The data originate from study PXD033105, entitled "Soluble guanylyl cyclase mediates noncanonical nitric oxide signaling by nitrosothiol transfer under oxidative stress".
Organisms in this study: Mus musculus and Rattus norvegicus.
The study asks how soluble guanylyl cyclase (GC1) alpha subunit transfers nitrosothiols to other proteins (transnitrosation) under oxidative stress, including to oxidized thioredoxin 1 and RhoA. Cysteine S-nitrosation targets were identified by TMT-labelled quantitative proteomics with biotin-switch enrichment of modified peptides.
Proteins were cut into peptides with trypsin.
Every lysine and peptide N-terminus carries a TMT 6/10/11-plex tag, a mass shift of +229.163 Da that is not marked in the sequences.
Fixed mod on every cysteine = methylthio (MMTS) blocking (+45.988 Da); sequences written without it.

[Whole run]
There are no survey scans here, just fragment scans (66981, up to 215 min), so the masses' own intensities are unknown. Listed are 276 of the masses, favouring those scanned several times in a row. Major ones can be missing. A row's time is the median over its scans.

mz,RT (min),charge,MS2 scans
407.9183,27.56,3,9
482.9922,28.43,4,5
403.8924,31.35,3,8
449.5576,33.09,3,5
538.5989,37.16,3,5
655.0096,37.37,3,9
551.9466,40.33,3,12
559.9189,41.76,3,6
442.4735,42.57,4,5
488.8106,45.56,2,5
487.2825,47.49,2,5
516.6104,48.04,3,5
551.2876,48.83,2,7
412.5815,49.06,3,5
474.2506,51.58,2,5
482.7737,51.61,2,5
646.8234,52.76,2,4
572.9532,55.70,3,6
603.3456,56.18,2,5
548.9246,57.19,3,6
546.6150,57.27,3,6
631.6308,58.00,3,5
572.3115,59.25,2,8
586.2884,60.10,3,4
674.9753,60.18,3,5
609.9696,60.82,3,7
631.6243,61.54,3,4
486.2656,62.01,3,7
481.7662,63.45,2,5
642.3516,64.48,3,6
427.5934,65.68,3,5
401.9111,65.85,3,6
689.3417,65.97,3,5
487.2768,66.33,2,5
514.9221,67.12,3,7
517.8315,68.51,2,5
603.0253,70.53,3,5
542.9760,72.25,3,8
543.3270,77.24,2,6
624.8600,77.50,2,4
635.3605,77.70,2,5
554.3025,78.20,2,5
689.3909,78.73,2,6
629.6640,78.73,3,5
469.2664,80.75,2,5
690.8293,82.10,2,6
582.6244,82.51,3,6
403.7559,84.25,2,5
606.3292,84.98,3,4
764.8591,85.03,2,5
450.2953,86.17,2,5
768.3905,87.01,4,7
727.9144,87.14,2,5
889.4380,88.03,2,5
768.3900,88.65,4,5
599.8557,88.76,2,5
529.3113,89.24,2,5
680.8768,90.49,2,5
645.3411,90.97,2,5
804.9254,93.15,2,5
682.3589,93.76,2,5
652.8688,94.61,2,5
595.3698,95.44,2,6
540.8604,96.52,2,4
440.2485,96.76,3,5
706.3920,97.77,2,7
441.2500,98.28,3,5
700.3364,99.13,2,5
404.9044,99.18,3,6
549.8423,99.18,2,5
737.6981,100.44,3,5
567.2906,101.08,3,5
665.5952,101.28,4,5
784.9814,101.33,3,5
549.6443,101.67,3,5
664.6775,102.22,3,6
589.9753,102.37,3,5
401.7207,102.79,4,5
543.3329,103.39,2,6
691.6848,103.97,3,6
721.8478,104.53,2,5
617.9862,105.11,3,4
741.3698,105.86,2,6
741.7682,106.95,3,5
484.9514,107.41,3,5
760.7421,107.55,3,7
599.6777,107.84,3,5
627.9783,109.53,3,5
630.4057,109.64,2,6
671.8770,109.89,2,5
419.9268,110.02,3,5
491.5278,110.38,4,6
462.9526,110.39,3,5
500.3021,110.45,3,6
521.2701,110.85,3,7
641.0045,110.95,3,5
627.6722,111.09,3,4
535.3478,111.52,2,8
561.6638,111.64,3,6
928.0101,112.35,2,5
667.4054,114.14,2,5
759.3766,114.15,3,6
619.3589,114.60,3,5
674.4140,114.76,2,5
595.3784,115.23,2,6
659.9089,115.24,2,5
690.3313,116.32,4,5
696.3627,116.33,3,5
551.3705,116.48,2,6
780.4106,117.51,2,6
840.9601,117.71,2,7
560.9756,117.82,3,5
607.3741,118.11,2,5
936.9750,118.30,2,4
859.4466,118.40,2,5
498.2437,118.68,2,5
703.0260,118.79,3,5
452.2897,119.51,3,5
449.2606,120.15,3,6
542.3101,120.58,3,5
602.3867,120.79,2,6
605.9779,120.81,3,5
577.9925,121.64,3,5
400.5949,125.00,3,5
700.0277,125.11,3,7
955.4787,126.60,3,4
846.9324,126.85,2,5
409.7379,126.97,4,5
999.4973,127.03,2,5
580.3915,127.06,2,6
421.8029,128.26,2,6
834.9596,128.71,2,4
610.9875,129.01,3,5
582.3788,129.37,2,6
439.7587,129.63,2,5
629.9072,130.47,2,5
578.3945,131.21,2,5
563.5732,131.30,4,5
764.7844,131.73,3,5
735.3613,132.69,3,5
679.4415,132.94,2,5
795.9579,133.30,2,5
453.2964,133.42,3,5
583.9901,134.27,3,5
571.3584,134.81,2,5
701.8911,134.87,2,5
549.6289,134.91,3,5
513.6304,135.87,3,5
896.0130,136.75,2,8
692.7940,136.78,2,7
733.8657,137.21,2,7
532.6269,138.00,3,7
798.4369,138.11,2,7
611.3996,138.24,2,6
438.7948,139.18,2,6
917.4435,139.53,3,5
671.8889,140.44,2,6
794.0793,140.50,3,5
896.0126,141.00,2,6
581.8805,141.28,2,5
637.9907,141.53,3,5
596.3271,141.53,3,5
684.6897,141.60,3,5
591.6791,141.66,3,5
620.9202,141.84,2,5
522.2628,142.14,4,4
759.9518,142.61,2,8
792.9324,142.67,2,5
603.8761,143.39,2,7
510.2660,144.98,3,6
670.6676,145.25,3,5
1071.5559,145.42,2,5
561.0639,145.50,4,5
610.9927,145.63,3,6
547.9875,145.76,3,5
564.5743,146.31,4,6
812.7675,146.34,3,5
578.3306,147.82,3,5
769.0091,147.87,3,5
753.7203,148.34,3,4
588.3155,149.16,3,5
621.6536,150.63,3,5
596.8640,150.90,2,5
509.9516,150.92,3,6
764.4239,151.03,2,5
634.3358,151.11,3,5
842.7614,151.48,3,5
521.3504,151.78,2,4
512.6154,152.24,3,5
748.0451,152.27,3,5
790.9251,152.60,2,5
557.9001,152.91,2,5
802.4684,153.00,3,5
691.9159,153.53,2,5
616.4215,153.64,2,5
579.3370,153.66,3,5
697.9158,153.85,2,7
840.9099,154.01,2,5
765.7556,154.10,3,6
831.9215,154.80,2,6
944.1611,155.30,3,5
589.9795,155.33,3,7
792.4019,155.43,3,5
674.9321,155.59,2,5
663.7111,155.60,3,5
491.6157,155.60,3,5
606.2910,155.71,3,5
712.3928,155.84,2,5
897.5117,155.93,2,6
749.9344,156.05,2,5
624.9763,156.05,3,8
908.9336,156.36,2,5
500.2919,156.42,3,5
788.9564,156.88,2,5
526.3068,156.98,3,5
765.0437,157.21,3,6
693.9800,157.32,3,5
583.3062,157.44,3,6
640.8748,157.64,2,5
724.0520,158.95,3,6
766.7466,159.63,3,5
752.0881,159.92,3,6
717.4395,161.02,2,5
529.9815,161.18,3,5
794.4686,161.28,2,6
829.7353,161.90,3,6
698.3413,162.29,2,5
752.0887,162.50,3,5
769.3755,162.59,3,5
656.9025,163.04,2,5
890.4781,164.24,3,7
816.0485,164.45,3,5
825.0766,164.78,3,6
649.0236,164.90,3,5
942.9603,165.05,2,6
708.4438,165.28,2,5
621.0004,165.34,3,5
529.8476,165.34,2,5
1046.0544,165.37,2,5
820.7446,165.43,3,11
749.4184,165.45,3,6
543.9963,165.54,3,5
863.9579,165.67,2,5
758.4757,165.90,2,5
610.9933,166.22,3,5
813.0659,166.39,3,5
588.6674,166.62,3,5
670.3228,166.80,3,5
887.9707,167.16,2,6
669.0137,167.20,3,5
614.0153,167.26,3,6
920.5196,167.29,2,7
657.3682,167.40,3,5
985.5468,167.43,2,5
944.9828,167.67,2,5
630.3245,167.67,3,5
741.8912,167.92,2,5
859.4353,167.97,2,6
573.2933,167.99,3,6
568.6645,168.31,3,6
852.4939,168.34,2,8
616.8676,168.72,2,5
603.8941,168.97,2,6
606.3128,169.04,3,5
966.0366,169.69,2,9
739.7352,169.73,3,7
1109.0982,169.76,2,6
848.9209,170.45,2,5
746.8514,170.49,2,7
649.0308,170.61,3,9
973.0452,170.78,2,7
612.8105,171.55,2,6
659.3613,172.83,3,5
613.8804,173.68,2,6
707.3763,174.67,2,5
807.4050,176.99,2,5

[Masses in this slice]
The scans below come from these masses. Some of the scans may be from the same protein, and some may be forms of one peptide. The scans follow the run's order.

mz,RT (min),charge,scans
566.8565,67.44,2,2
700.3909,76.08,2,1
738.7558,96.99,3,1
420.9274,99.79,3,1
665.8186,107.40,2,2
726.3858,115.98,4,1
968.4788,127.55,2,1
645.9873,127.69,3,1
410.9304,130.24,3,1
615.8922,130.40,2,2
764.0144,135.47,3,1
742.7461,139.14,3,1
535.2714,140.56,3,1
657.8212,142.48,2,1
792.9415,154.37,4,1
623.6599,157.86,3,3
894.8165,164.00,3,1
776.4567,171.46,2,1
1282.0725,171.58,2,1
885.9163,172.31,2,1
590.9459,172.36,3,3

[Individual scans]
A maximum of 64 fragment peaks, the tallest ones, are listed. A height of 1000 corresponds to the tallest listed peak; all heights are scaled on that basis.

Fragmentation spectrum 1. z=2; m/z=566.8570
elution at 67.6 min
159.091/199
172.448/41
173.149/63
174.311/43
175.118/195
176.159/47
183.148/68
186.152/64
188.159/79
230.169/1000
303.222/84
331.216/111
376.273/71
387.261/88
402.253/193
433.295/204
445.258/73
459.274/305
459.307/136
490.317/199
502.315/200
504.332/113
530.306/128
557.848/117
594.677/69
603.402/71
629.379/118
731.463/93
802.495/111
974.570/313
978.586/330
Interpreted peaks: 376.273 = y1 +K, 433.295 = y2 +G, 504.332 = y3 +A, 603.402 = y4 +V, 731.463 = y6 +GA, 802.495 = y7 +A, 331.216 = b1 +T, 402.253 = b2 +A, 459.274 = b3 +G, 530.306 = b4 +A, 629.379 = b5 +V, 303.222 = a1, 502.315 = a4, 557.848 = p-H2O++, 230.169 = cleaved tag
Best match: TAGAVAGK [firm]
Source protein: 26S proteasome non-ATPase regulatory subunit 1 (Psmd1, O88761, Rattus norvegicus)

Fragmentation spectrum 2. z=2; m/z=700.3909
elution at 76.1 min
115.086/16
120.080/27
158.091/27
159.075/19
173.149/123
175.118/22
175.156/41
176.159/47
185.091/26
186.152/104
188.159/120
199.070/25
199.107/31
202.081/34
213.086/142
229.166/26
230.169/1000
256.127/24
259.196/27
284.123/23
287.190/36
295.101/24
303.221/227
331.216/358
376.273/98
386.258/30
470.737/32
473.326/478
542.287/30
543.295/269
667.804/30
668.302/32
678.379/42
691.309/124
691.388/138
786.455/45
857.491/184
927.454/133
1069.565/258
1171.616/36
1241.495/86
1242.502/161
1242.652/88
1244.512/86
Interpreted peaks: 376.273 = y1 +K, 473.326 = y2 +P, 786.455 = y5 +SPE, 857.491 = y6 +A, 1069.565 = y8 +PD, 331.216 = b1 +T, 543.295 = b3 +PD, 927.454 = b7, 303.221 = a1, 691.388 = p-H2O++, 159.075 = int. AS, 185.091 = int. SP, 213.086 = int. PD, 256.127 = int. ASP, 284.123 = int. PDA, 230.169 = cleaved tag
Best match: TPDASPEPK [firm]
Source protein: 26S proteasome non-ATPase regulatory subunit 1 (Psmd1, O88761, Rattus norvegicus)

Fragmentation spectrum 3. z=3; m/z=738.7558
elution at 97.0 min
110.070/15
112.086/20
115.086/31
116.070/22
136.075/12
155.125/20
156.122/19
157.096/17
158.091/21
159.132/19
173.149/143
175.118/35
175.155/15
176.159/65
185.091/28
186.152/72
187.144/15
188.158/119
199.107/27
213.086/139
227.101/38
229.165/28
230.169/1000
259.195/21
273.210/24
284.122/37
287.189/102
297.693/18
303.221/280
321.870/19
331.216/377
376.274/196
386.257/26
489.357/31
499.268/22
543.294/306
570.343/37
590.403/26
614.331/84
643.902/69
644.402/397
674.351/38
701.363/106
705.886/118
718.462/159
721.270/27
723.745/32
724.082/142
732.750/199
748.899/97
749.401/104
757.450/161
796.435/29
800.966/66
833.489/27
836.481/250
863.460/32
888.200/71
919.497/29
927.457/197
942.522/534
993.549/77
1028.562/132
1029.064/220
Compared with scan 2, this peptide measures about 814.48 Da heavier. The peaks in common include scan 2's b1, b3, b7 and y1.
Interpreted peaks: 376.274 = y1 +K, 489.357 = y2 +L, 590.403 = y3 +T, 718.462 = y4 +Q, 833.489 = y5 +D, 644.402 = y7++ +PK, 757.450 = y9++ +PE, 800.966 = y10++ +S, 836.481 = y11++ +A, 942.522 = y13++ +PD, 331.216 = b1 +T, 543.294 = b3 +PD, 614.331 = b4 +A, 701.363 = b5 +S, 927.457 = b7 +PE, 748.899 = b10++ +PKD, 287.189 = y3-NH3++, 303.221 = a1, 732.750 = p-H2O+++, 157.096 = int. SP-CO, 185.091 = int. SP, 199.107 = int. PE-CO, 213.086 = int. PD, 227.101 = int. PE, 284.122 = int. PDA, 570.343 = int. PKD, 796.435 = int. PEPKD, 230.169 = cleaved tag, 749.401 = b10++ 13C
Best match: TPDASPEPKDQTLK [firm]
Source protein: 26S proteasome non-ATPase regulatory subunit 1 (Psmd1, O88761, Rattus norvegicus)

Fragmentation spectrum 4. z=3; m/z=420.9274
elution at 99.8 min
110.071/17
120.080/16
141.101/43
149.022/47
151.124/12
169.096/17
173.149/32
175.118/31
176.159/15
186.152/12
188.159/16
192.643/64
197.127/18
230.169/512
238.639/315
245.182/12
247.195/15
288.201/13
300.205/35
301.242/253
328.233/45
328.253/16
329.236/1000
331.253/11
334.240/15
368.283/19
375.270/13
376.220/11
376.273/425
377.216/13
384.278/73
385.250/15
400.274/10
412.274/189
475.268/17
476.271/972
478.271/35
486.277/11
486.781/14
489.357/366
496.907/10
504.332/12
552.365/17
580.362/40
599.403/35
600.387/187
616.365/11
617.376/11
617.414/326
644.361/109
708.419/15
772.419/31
Interpreted peaks: 376.273 = y1 +K, 489.357 = y2 +L, 245.182 = y2++, 617.414 = y3 +Q, 329.236 = b1 +V, 476.271 = b2 +M[Oxidation], 644.361 = b4 +PA, 772.419 = b5 +Q, 599.403 = y3-H2O, 600.387 = y3-NH3, 412.274 = b2-CH4SO, 580.362 = b4-CH4SO, 708.419 = b5-CH4SO, 301.242 = a1, 616.365 = a4, 141.101 = int. PA-CO, 169.096 = int. PA, 230.169 = cleaved tag
Best match: VM[Oxidation]PAQLK [firm]
Source protein: 26S proteasome non-ATPase regulatory subunit 1 (Psmd1, O88761, Rattus norvegicus)

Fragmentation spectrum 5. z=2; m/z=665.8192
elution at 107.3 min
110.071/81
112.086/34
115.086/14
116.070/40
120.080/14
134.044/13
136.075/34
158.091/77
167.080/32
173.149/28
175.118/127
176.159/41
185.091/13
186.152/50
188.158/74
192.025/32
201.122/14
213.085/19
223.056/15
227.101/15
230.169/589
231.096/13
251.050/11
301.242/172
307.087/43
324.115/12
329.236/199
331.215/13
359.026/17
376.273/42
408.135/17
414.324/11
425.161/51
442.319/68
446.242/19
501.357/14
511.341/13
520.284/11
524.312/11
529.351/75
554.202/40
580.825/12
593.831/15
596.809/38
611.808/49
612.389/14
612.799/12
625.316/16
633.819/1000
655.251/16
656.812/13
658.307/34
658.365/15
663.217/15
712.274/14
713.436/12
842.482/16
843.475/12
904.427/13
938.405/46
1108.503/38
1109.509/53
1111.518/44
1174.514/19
Interpreted peaks: 175.118 = y1 +R, 324.115 = y2 +C, 425.161 = y3 +T, 554.202 = y4 +E, 655.251 = y5 +T, 329.236 = b1 +V, 442.319 = b2 +L, 529.351 = b3 +S, 158.091 = y1-NH3, 307.087 = y2-NH3, 408.135 = y3-NH3, 938.405 = y8-CH4SO, 511.341 = b3-H2O, 612.389 = b4-CH4SO, 713.436 = b5-CH4SO, 842.482 = b6-CH4SO, 301.242 = a1, 414.324 = a2, 501.357 = a3, 633.819 = p-CH4SO++, 656.812 = p-H2O++, 112.086 = Imm-R-NH3, 230.169 = cleaved tag
Best match: VLSM[Oxidation]TETCR [firm]
Source protein: 26S proteasome non-ATPase regulatory subunit 1 (Psmd1, O88761, Rattus norvegicus)

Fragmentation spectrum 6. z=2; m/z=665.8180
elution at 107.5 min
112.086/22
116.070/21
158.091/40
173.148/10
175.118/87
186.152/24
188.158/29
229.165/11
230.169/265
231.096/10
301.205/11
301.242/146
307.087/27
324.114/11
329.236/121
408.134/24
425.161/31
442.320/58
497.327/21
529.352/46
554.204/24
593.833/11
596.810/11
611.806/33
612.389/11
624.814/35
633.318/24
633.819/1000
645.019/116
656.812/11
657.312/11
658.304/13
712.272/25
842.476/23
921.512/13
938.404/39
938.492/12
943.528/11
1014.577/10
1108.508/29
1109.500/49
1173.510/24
Same precursor as scan 5 and at about the same time. Shared peaks include scan 5's b1, b2, b3, y1, y2, y3 and y4.
Interpreted peaks: 175.118 = y1 +R, 324.114 = y2 +C, 425.161 = y3 +T, 554.204 = y4 +E, 329.236 = b1 +V, 442.320 = b2 +L, 529.352 = b3 +S, 158.091 = y1-NH3, 307.087 = y2-NH3, 408.134 = y3-NH3, 938.404 = y8-CH4SO, 612.389 = b4-CH4SO, 842.476 = b6-CH4SO, 943.528 = b7-CH4SO, 301.242 = a1, 633.819 = p-CH4SO++, 656.812 = p-H2O++, 112.086 = Imm-R-NH3, 230.169 = cleaved tag, 657.312 = p-H2O++ 13C
Best match: VLSM[Oxidation]TETCR [firm]
Source protein: 26S proteasome non-ATPase regulatory subunit 1 (Psmd1, O88761, Rattus norvegicus)

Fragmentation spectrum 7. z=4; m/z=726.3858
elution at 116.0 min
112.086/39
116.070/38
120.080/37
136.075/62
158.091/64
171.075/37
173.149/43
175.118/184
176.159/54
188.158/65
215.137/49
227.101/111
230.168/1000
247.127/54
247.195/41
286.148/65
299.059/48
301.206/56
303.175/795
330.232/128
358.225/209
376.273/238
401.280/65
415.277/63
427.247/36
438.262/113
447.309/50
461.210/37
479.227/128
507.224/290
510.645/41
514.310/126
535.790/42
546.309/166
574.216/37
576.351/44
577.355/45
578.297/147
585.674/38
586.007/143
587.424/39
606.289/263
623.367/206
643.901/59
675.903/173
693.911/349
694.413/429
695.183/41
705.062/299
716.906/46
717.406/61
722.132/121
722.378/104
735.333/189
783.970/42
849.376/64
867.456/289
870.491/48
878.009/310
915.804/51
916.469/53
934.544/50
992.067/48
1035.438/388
Interpreted peaks: 175.118 = y1 +R, 303.175 = y2 +Q, 878.009 = y11++, 585.674 = y11+++, 934.544 = y12++ +L, 623.367 = y12+++, 992.067 = y13++ +D, 358.225 = b1 +Q, 507.224 = b2 +C, 606.289 = b3 +V, 735.333 = b4 +E, 849.376 = b5 +N, 1035.438 = b7 +AD, 867.456 = b17+++, 158.091 = y1-NH3, 286.148 = y2-NH3, 330.232 = a1, 479.227 = a2, 578.297 = a3, 722.132 = p-NH3++++, 227.101 = int. PE, 112.086 = Imm-R-NH3, 230.168 = cleaved tag, 722.378 = p-NH3++++ 13C
Best match: QCVENADLPEGEKKPIDQR [firm]
Source protein: 26S proteasome non-ATPase regulatory subunit 1 (Psmd1, O88761, Rattus norvegicus)

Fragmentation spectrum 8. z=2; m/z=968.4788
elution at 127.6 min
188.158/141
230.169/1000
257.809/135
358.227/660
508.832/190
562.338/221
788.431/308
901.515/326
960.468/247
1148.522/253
Interpreted peaks: 562.338 = y3 +GEK, 788.431 = y5 +PE, 901.515 = y6 +L, 358.227 = b1 +Q, 1148.522 = b8, 230.169 = cleaved tag
Best match: QCVENADLPEGEK [good]
Source protein: 26S proteasome non-ATPase regulatory subunit 1 (Psmd1, O88761, Rattus norvegicus)

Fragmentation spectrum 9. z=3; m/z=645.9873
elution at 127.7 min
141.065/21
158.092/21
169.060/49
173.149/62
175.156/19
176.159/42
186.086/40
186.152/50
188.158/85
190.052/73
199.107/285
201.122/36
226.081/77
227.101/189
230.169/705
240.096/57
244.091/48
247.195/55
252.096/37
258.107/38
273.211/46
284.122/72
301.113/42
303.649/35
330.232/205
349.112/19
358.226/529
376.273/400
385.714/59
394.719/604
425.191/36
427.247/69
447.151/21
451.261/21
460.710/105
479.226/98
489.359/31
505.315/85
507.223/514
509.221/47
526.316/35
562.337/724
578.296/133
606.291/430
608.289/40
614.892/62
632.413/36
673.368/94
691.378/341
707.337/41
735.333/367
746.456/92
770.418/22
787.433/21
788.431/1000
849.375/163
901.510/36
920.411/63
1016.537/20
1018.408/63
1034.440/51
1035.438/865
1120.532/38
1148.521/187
Same neutral mass as scan 8, at another charge and at about the same time. Recurring here: scan 8's b1, b8, y3, y5 and y6.
Interpreted peaks: 376.273 = y1 +K, 505.315 = y2 +E, 562.337 = y3 +G, 691.378 = y4 +E, 788.431 = y5 +P, 394.719 = y5++, 901.510 = y6 +L, 451.261 = y6++, 1016.537 = y7 +D, 358.226 = b1 +Q, 507.223 = b2 +C, 606.291 = b3 +V, 735.333 = b4 +E, 849.375 = b5 +N, 920.411 = b6 +A, 1035.438 = b7 +D, 1148.521 = b8 +L, 673.368 = y4-H2O, 770.418 = y5-H2O, 385.714 = y5-H2O++, 1018.408 = b7-NH3, 330.232 = a1, 479.226 = a2, 578.296 = a3, 707.337 = a4, 1120.532 = a8, 158.092 = int. NA-CO, 186.086 = int. NA, 199.107 = int. PE-CO, 226.081 = int. EN-H2O, 227.101 = int. PE, 244.091 = int. EN, 284.122 = int. PEG, 301.113 = int. NAD, 230.169 = cleaved tag
Best match: QCVENADLPEGEK [firm]
Source protein: 26S proteasome non-ATPase regulatory subunit 1 (Psmd1, O88761, Rattus norvegicus)

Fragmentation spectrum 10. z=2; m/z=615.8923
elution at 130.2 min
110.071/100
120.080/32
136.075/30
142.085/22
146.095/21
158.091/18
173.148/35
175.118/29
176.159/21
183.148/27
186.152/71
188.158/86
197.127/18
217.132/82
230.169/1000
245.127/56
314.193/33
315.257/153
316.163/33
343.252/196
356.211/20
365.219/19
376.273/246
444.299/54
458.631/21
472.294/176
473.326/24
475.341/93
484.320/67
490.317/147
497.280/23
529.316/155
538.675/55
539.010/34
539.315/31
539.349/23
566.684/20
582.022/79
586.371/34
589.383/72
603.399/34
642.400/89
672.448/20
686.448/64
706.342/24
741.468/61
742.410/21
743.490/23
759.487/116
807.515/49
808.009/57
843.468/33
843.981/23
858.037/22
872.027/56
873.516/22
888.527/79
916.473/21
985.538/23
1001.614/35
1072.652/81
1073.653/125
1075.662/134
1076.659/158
Interpreted peaks: 376.273 = y1 +K, 490.317 = y2 +N, 589.383 = y3 +V, 759.487 = y5 +GI, 888.527 = y6 +E, 343.252 = b1 +L, 472.294 = b2 +E, 529.316 = b3 +G, 642.400 = b4 +I, 741.468 = b5 +V, 315.257 = a1, 444.299 = a2, 230.169 = cleaved tag
Best match: LEGIVNK [firm]
Source protein: 26S proteasome non-ATPase regulatory subunit 1 (Psmd1, O88761, Rattus norvegicus)

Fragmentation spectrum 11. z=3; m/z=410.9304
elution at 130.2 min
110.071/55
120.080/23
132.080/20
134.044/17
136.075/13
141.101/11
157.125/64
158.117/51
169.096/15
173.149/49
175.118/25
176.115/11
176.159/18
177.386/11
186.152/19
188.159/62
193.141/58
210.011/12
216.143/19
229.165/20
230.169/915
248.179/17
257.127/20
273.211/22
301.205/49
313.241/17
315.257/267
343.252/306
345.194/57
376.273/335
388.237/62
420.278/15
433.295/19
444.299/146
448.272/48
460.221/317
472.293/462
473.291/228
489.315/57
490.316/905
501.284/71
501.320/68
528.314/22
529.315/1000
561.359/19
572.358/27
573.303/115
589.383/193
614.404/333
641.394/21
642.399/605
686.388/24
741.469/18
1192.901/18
The same neutral mass as scan 10, at another charge and at about the same time. The peaks in common include that scan's b1, b2, b3, b4, b5, y1, y2 and y3.
Interpreted peaks: 376.273 = y1 +K, 490.316 = y2 +N, 589.383 = y3 +V, 343.252 = b1 +L, 472.293 = b2 +E, 529.315 = b3 +G, 642.399 = b4 +I, 741.469 = b5 +V, 473.291 = y2-NH3, 572.358 = y3-NH3, 315.257 = a1, 444.299 = a2, 501.320 = a3, 614.404 = a4, 230.169 = cleaved tag
Best match: LEGIVNK [firm]
Source protein: 26S proteasome non-ATPase regulatory subunit 1 (Psmd1, O88761, Rattus norvegicus)

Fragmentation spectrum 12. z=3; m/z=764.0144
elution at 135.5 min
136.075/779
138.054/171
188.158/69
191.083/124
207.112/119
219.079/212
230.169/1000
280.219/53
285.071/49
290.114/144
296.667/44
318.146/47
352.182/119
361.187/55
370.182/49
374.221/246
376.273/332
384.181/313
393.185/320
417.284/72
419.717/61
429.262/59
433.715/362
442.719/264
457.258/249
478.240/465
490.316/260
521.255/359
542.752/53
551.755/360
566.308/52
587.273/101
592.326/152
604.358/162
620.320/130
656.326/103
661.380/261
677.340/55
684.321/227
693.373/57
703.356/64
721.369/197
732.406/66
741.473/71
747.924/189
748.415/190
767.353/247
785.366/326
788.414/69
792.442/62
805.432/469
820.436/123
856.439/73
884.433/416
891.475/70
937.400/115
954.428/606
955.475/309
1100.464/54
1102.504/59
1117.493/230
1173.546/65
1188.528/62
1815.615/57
Interpreted peaks: 376.273 = y1 +K, 490.316 = y2 +N, 604.358 = y3 +N, 661.380 = y4 +G, 748.415 = y5 +S, 805.432 = y6 +G, 954.428 = y7 +C, 1117.493 = y8 +Y, 1188.528 = y9 +A, 374.221 = b2 +SG, 521.255 = b3 +M[Oxidation], 684.321 = b4 +Y, 785.366 = b5 +T, 884.433 = b6 +V, 955.475 = b7 +A, 1102.504 = b8 +M[Oxidation], 1173.546 = b9 +A, 937.400 = y7-NH3, 1100.464 = y8-NH3, 457.258 = b3-CH4SO, 620.320 = b4-CH4SO, 721.369 = b5-CH4SO, 767.353 = b5-H2O, 820.436 = b6-CH4SO, 891.475 = b7-CH4SO, 656.326 = a4, 856.439 = a6, 191.083 = int. AM[Oxidation]-CO, 219.079 = int. AM[Oxidation], 290.114 = int. AM[Oxidation]A, 318.146 = int. VAM[Oxidation], 136.075 = Imm-Y, 230.169 = cleaved tag
Best match: SGM[Oxidation]YTVAM[Oxidation]AYCGSGNNK [firm]
Source protein: 26S proteasome non-ATPase regulatory subunit 1 (Psmd1, O88761, Rattus norvegicus)

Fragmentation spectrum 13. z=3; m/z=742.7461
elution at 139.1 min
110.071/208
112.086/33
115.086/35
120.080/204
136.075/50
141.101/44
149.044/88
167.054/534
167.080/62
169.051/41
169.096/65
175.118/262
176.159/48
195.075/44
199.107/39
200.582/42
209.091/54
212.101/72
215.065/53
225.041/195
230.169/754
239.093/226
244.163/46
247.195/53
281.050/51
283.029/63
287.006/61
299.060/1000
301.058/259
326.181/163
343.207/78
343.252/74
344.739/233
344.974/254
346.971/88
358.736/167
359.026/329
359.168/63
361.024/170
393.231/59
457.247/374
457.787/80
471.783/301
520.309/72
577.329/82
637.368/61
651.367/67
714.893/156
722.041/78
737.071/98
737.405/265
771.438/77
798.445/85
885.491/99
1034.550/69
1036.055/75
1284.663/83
Interpreted peaks: 175.118 = y1 +R, 343.207 = y3 +PA, 457.247 = y4 +N, 798.445 = y7 +LLD, 1284.663 = y11, 358.736 = b2++ +KE, 471.783 = b4++ +PE, 520.309 = b5++ +P, 577.329 = b6++ +N, 714.893 = b8++ +FQ, 771.438 = b9++ +L, 885.491 = b11++ +LD, 326.181 = y3-NH3, 737.071 = p-NH3+++, 359.168 = int. PNF, 112.086 = Imm-R-NH3, 120.080 = Imm-F, 230.169 = cleaved tag
Best match: KEPEPNFQLLDNPAR [firm]
Source protein: 26S proteasome non-ATPase regulatory subunit 1 (Psmd1, O88761, Rattus norvegicus)

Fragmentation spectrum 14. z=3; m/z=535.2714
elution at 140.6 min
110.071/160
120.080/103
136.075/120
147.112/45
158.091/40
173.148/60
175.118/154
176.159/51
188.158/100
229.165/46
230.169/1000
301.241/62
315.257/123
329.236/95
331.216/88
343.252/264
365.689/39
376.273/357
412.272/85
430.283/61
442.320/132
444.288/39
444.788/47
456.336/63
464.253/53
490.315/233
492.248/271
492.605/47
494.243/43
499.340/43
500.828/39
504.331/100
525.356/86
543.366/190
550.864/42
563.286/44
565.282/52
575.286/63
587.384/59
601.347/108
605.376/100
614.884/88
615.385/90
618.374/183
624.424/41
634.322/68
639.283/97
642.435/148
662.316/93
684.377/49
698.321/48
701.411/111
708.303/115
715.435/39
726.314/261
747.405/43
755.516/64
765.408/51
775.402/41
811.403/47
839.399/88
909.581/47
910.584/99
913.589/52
Interpreted peaks: 376.273 = y1 +K, 490.315 = y2 +N, 618.374 = y3 +Q, 765.408 = y4 +M[Oxidation], 343.252 = b1 +L, 492.248 = b2 +C, 639.283 = b3 +M[Oxidation], 726.314 = b4 +S, 839.399 = b5 +L, 601.347 = y3-NH3, 701.411 = y4-CH4SO, 575.286 = b3-CH4SO, 662.316 = b4-CH4SO, 708.303 = b4-H2O, 775.402 = b5-CH4SO, 315.257 = a1, 464.253 = a2, 698.321 = a4, 811.403 = a5, 230.169 = cleaved tag
Best match: LCM[Oxidation]SLM[Oxidation]QNK [firm]
Source protein: 26S proteasome non-ATPase regulatory subunit 1 (Psmd1, O88761, Rattus norvegicus)

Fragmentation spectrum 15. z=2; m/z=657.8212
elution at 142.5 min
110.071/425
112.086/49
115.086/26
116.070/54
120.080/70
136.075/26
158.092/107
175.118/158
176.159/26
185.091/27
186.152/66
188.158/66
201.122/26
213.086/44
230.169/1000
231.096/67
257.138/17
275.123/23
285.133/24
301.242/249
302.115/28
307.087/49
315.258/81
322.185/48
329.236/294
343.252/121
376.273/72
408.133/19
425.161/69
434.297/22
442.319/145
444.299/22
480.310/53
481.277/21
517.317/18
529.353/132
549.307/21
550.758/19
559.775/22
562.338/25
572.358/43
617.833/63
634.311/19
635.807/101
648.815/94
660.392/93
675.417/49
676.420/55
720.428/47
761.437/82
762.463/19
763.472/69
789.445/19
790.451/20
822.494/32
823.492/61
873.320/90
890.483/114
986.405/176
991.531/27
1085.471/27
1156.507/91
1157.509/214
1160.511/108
Relative to scan 6, this peptide measures about 15.99 Da lighter. Shared peaks include that scan's b1, b2, b3, y1 and y3.
Interpreted peaks: 175.118 = y1 +R, 425.161 = y3 +TC, 873.320 = y7, 986.405 = y8 +L, 329.236 = b1 +V, 442.319 = b2 +L, 529.353 = b3 +S, 660.392 = b4 +M, 761.437 = b5 +T, 890.483 = b6 +E, 991.531 = b7 +T, 158.092 = y1-NH3, 307.087 = y2-NH3, 408.133 = y3-NH3, 301.242 = a1, 648.815 = p-H2O++, 112.086 = Imm-R-NH3, 230.169 = cleaved tag
Best match: VLSMTETCR [firm]
Source protein: 26S proteasome non-ATPase regulatory subunit 1 (Psmd1, O88761, Rattus norvegicus)

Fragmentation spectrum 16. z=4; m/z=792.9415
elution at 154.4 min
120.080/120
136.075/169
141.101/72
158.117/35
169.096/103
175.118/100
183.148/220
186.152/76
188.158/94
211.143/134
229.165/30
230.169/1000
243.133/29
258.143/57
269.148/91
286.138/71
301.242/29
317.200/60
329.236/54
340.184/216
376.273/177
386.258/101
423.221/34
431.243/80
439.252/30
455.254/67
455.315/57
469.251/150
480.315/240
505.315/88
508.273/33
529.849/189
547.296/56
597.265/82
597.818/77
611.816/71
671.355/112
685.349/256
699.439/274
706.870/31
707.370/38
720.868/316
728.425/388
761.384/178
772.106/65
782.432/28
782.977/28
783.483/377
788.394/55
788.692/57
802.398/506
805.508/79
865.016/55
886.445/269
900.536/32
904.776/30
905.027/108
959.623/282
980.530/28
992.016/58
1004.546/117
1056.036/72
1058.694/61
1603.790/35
Interpreted peaks: 376.273 = y1 +K, 505.315 = y2 +E, 959.623 = y4 +PK, 480.315 = y4++, 1058.694 = y5 +V, 529.849 = y5++, 699.439 = y8++ +PLE, 783.483 = y10++ +PA, 865.016 = y11++ +Y, 900.536 = y12++ +A, 317.200 = b1 +S, 431.243 = b2 +N, 469.251 = b4++ +CK, 611.816 = b7++ +PST, 685.349 = b8++ +F, 720.868 = b9++ +A, 1603.790 = b10 +Y, 802.398 = b10++, 886.445 = b12++ +PA, 1056.036 = b15++ +PLE, 788.692 = p-NH3++++, 141.101 = int. PA-CO, 169.096 = int. PA, 183.148 = int. PL-CO, 211.143 = int. PL, 243.133 = int. LE, 286.138 = int. PST, 340.184 = int. PLE, 439.252 = int. PLEV, 455.315 = int. KP, 508.273 = int. PAPLE, 120.080 = Imm-F, 136.075 = Imm-Y, 230.169 = cleaved tag
Best match: SNCKPSTFAYPAPLEVPKEK [firm]
Source protein: 26S proteasome non-ATPase regulatory subunit 1 (Psmd1, O88761, Rattus norvegicus)

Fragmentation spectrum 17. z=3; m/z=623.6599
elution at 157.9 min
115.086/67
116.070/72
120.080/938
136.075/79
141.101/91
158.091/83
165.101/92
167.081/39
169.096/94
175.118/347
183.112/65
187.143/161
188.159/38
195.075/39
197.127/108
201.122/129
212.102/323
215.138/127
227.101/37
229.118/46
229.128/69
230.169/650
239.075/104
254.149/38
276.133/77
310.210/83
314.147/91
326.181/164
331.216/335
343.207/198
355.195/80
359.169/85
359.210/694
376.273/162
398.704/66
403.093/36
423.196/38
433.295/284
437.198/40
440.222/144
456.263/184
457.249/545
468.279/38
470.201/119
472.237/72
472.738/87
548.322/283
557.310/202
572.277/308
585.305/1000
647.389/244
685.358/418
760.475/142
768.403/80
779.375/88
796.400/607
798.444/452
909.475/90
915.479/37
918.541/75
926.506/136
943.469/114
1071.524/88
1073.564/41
Against scan 13, this peptide measures about 357.26 Da lighter. Recurring here: scan 13's y1, y3, y4 and y7.
Interpreted peaks: 175.118 = y1 +R, 343.207 = y3 +PA, 457.249 = y4 +N, 229.128 = y4++, 572.277 = y5 +D, 685.358 = y6 +L, 798.444 = y7 +L, 926.506 = y8 +Q, 1073.564 = y9 +F, 359.210 = b1 +E, 456.263 = b2 +P, 585.305 = b3 +E, 796.400 = b5 +PN, 943.469 = b6 +F, 1071.524 = b7 +Q, 158.091 = y1-NH3, 326.181 = y3-NH3, 440.222 = y4-NH3, 909.475 = y8-NH3, 779.375 = b5-NH3, 331.216 = a1, 557.310 = a3, 768.403 = a5, 141.101 = int. PA-CO, 169.096 = int. PA, 201.122 = int. LD-CO, 212.102 = int. PN, 227.101 = int. PE, 229.118 = int. LD, 276.133 = int. FQ, 359.169 = int. PNF, 120.080 = Imm-F, 230.169 = cleaved tag
Best match: EPEPNFQLLDNPAR [firm]
Source protein: 26S proteasome non-ATPase regulatory subunit 1 (Psmd1, O88761, Rattus norvegicus)

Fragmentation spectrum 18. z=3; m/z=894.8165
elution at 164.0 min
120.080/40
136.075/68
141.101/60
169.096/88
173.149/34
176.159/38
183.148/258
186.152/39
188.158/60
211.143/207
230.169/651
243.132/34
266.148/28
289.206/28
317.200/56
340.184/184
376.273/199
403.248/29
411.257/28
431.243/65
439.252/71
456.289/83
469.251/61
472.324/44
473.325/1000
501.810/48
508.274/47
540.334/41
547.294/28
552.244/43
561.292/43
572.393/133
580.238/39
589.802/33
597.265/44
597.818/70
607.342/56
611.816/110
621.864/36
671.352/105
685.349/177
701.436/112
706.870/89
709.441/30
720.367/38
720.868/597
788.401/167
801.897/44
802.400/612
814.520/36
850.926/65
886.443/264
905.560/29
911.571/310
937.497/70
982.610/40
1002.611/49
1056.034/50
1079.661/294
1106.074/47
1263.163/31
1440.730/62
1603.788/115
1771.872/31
Against scan 16, the neutral mass is about 486.31 Da lighter. Shared peaks include that scan's b7++, b8++, b9++, b10, b10++, b12++, b15++ and y1. Moved by the same mass, divided by the ion's charge: that scan's y4 to 473.325 (y2 here), y5 to 572.393 (y3 here), y8++ to 456.289 (y6++ here), y10++ to 540.334 (y8++ here), y11++ to 621.864 (y9++ here).
Interpreted peaks: 376.273 = y1 +K, 473.325 = y2 +P, 572.393 = y3 +V, 701.436 = y4 +E, 814.520 = y5 +L, 911.571 = y6 +P, 456.289 = y6++, 982.610 = y7 +A, 1079.661 = y8 +P, 540.334 = y8++, 621.864 = y9++ +Y, 317.200 = b1 +S, 431.243 = b2 +N, 580.238 = b3 +C, 937.497 = b4 +K, 469.251 = b4++, 561.292 = b6++ +PS, 611.816 = b7++ +T, 685.349 = b8++ +F, 1440.730 = b9 +A, 720.868 = b9++, 1603.788 = b10 +Y, 802.400 = b10++, 850.926 = b11++ +P, 1771.872 = b12 +A, 886.443 = b12++, 1056.034 = b15++ +PLE, 289.206 = a1, 403.248 = a2, 552.244 = a3, 141.101 = int. PA-CO, 169.096 = int. PA, 183.148 = int. PL-CO, 211.143 = int. PL, 243.132 = int. LE, 266.148 = int. PAP, 340.184 = int. PLE, 439.252 = int. PLEV, 508.274 = int. PAPLE, 607.342 = int. PAPLEV, 120.080 = Imm-F, 136.075 = Imm-Y, 230.169 = cleaved tag
Best match: SNCKPSTFAYPAPLEVPK [firm]
Source protein: 26S proteasome non-ATPase regulatory subunit 1 (Psmd1, O88761, Rattus norvegicus)

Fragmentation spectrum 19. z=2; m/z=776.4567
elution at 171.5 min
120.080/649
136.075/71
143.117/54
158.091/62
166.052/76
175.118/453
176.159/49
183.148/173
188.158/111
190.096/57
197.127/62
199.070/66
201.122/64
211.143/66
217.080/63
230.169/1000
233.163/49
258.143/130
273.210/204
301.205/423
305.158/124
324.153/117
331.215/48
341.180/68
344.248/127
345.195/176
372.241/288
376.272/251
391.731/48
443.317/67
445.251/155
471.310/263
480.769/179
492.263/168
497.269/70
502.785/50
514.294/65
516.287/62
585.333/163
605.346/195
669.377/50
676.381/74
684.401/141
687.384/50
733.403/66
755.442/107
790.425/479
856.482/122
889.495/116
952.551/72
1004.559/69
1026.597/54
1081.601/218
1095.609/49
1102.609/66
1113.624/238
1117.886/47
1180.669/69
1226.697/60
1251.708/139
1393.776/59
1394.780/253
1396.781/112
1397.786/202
Interpreted peaks: 175.118 = y1 +R, 952.551 = y8, 1081.601 = y9 +E, 1180.669 = y10 +V, 1251.708 = y11 +A, 301.205 = b1 +A, 372.241 = b2 +A, 471.310 = b3 +V, 687.384 = b5 +ES, 1004.559 = b8 +LGF, 158.091 = y1-NH3, 305.158 = y2-NH3, 669.377 = b5-H2O, 273.210 = a1, 344.248 = a2, 443.317 = a3, 258.143 = int. SLG, 120.080 = Imm-F, 230.169 = cleaved tag
Best match: AAVESLGFILFR [firm]
Source protein: 26S proteasome non-ATPase regulatory subunit 1 (Psmd1, O88761, Rattus norvegicus)

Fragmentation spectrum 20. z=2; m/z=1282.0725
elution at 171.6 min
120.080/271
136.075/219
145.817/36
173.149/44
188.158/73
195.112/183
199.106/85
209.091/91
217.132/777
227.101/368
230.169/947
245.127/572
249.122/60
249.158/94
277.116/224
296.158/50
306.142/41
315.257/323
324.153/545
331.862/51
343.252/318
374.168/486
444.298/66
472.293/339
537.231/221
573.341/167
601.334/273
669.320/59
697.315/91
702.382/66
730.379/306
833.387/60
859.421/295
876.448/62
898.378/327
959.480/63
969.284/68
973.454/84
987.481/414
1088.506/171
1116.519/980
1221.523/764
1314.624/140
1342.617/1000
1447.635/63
Interpreted peaks: 898.378 = y7, 1221.523 = y10 +PPE, 343.252 = b1 +I, 472.293 = b2 +E, 601.334 = b3 +E, 730.379 = b4 +E, 859.421 = b5 +E, 987.481 = b6 +Q, 1116.519 = b7 +E, 1342.617 = b9 +PE, 315.257 = a1, 444.298 = a2, 573.341 = a3, 702.382 = a4, 959.480 = a6, 1314.624 = a9, 195.112 = int. PP, 199.106 = int. EP-CO, 209.091 = int. EP-H2O, 217.132 = int. PF-CO, 227.101 = int. EP, 245.127 = int. PF, 249.122 = int. FE-CO, 277.116 = int. FE, 306.142 = int. PEP-H2O, 324.153 = int. PEP, 374.168 = int. EPF, 537.231 = int. PFEY, 697.315 = int. PPEPFE, 120.080 = Imm-F, 136.075 = Imm-Y, 230.169 = cleaved tag
Best match: IEEEEQEPEPPEPFEYIDD [firm]
Source protein: 26S proteasome non-ATPase regulatory subunit 1 (Psmd1, O88761, Rattus norvegicus)

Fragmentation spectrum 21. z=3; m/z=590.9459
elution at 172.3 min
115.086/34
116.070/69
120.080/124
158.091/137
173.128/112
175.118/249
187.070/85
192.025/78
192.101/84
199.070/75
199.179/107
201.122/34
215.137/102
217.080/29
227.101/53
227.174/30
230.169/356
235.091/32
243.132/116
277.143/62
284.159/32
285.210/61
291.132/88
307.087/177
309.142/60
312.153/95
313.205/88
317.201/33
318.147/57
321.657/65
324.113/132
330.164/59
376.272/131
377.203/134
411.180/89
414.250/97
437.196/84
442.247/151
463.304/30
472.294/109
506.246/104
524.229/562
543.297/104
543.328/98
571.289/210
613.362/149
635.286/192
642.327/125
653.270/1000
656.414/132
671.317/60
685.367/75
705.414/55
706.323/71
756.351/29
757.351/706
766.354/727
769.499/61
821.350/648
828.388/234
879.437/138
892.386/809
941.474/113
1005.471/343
Interpreted peaks: 175.118 = y1 +R, 324.113 = y2 +C, 437.196 = y3 +L, 524.229 = y4 +S, 653.270 = y5 +E, 766.354 = y6 +I, 879.437 = y7 +L, 377.203 = b1 +M[Oxidation], 506.246 = b2 +E, 635.286 = b3 +E, 706.323 = b4 +A, 821.350 = b5 +D, 892.386 = b6 +A, 1005.471 = b7 +L, 158.091 = y1-NH3, 307.087 = y2-NH3, 442.247 = b2-CH4SO, 571.289 = b3-CH4SO, 642.327 = b4-CH4SO, 757.351 = b5-CH4SO, 828.388 = b6-CH4SO, 941.474 = b7-CH4SO, 173.128 = int. SL-CO, 187.070 = int. AD, 199.070 = int. ES-H2O, 199.179 = int. LI-CO, 201.122 = int. SL, 215.137 = int. IE-CO, 217.080 = int. ES, 227.174 = int. LI, 243.132 = int. IE, 312.153 = int. IES-H2O, 330.164 = int. IES, 230.169 = cleaved tag
Best match: M[Oxidation]EEADALIESLCR [firm]
Source protein: 26S proteasome non-ATPase regulatory subunit 1 (Psmd1, O88761, Rattus norvegicus)

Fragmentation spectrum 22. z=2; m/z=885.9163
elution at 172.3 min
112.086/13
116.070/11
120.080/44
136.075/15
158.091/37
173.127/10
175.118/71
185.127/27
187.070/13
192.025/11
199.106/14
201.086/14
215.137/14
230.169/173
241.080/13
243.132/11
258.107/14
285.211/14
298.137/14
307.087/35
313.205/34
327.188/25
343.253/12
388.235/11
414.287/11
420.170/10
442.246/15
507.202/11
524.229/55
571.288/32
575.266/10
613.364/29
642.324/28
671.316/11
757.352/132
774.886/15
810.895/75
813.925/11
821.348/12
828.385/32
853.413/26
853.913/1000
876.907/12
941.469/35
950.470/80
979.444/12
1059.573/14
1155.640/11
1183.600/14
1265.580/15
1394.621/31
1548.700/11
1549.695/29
Same neutral mass as scan 21, in a different charge state and at about the same time. Recurring here: scan 21's b5, y1 and y4.
Interpreted peaks: 175.118 = y1 +R, 524.229 = y4 +SLC, 950.470 = y8, 1265.580 = y11 +EAD, 1394.621 = y12 +E, 821.348 = b5, 158.091 = y1-NH3, 307.087 = y2-NH3, 420.170 = y3-NH3, 507.202 = y4-NH3, 442.246 = b2-CH4SO, 571.288 = b3-CH4SO, 642.324 = b4-CH4SO, 757.352 = b5-CH4SO, 828.385 = b6-CH4SO, 941.469 = b7-CH4SO, 1183.600 = b9-CH4SO, 853.913 = p-CH4SO++, 876.907 = p-H2O++, 112.086 = Imm-R-NH3, 230.169 = cleaved tag
Best match: M[Oxidation]EEADALIESLCR [good]
Source protein: 26S proteasome non-ATPase regulatory subunit 1 (Psmd1, O88761, Rattus norvegicus)

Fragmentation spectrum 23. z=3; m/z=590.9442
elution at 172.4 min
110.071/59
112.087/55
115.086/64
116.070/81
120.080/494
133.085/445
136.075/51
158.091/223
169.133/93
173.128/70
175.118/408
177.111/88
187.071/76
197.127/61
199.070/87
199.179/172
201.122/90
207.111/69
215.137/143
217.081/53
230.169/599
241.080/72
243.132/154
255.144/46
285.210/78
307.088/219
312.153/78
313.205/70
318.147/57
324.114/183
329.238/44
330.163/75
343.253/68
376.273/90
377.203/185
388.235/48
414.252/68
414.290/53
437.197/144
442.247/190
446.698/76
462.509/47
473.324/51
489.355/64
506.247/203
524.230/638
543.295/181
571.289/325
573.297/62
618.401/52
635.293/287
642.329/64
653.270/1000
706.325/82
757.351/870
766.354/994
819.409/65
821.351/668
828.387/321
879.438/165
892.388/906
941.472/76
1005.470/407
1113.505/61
Same precursor as scan 21 and at about the same time. Recurring here: scan 21's b7, y1, y2, y3, y4, y5, y6 and y7.
Interpreted peaks: 175.118 = y1 +R, 324.114 = y2 +C, 437.197 = y3 +L, 524.230 = y4 +S, 653.270 = y5 +E, 766.354 = y6 +I, 879.438 = y7 +L, 377.203 = b1 +M[Oxidation], 506.247 = b2 +E, 635.293 = b3 +E, 706.325 = b4 +A, 821.351 = b5 +D, 892.388 = b6 +A, 1005.470 = b7 +L, 158.091 = y1-NH3, 307.088 = y2-NH3, 442.247 = b2-CH4SO, 571.289 = b3-CH4SO, 642.329 = b4-CH4SO, 757.351 = b5-CH4SO, 828.387 = b6-CH4SO, 941.472 = b7-CH4SO, 173.128 = int. SL-CO, 187.071 = int. AD, 199.070 = int. ES-H2O, 201.122 = int. SL, 215.137 = int. IE-CO, 217.081 = int. ES, 243.132 = int. IE, 312.153 = int. IES-H2O, 330.163 = int. IES, 112.087 = Imm-R-NH3, 230.169 = cleaved tag
Best match: M[Oxidation]EEADALIESLCR [firm]
Source protein: 26S proteasome non-ATPase regulatory subunit 1 (Psmd1, O88761, Rattus norvegicus)

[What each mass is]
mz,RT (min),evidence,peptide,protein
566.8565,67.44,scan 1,TAGAVAGK,Psmd1
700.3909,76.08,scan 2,TPDASPEPK,Psmd1
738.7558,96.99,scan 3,TPDASPEPKDQTLK,Psmd1
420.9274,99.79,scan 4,VM[Oxidation]PAQLK,Psmd1
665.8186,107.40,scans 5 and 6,VLSM[Oxidation]TETCR,Psmd1
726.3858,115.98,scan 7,QCVENADLPEGEKKPIDQR,Psmd1
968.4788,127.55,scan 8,QCVENADLPEGEK,Psmd1
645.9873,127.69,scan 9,QCVENADLPEGEK,Psmd1
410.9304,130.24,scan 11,LEGIVNK,Psmd1
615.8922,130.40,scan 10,LEGIVNK,Psmd1
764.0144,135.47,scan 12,SGM[Oxidation]YTVAM[Oxidation]AYCGSGNNK,Psmd1
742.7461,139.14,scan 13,KEPEPNFQLLDNPAR,Psmd1
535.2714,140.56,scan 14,LCM[Oxidation]SLM[Oxidation]QNK,Psmd1
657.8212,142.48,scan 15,VLSMTETCR,Psmd1
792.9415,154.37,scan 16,SNCKPSTFAYPAPLEVPKEK,Psmd1
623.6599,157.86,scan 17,EPEPNFQLLDNPAR,Psmd1
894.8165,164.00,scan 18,SNCKPSTFAYPAPLEVPK,Psmd1
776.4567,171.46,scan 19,AAVESLGFILFR,Psmd1
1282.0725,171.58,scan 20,IEEEEQEPEPPEPFEYIDD,Psmd1
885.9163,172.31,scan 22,M[Oxidation]EEADALIESLCR,Psmd1
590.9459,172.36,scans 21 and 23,M[Oxidation]EEADALIESLCR,Psmd1

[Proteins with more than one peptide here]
- Scans 1, 2, 3, 4, 5, 6, 7, 8, 9, 10, 11, 12, 13, 14, 15, 16, 17, 18, 19, 20, 21, 22 and 23: 17 peptides of 26S proteasome non-ATPase regulatory subunit 1 (Psmd1, O88761, Rattus norvegicus). These scans cover residues 111-136, 183-191, 303-324, 560-572, 581-597, 617-628, 804-823, 869-899 and 935-953 of its 953 residues.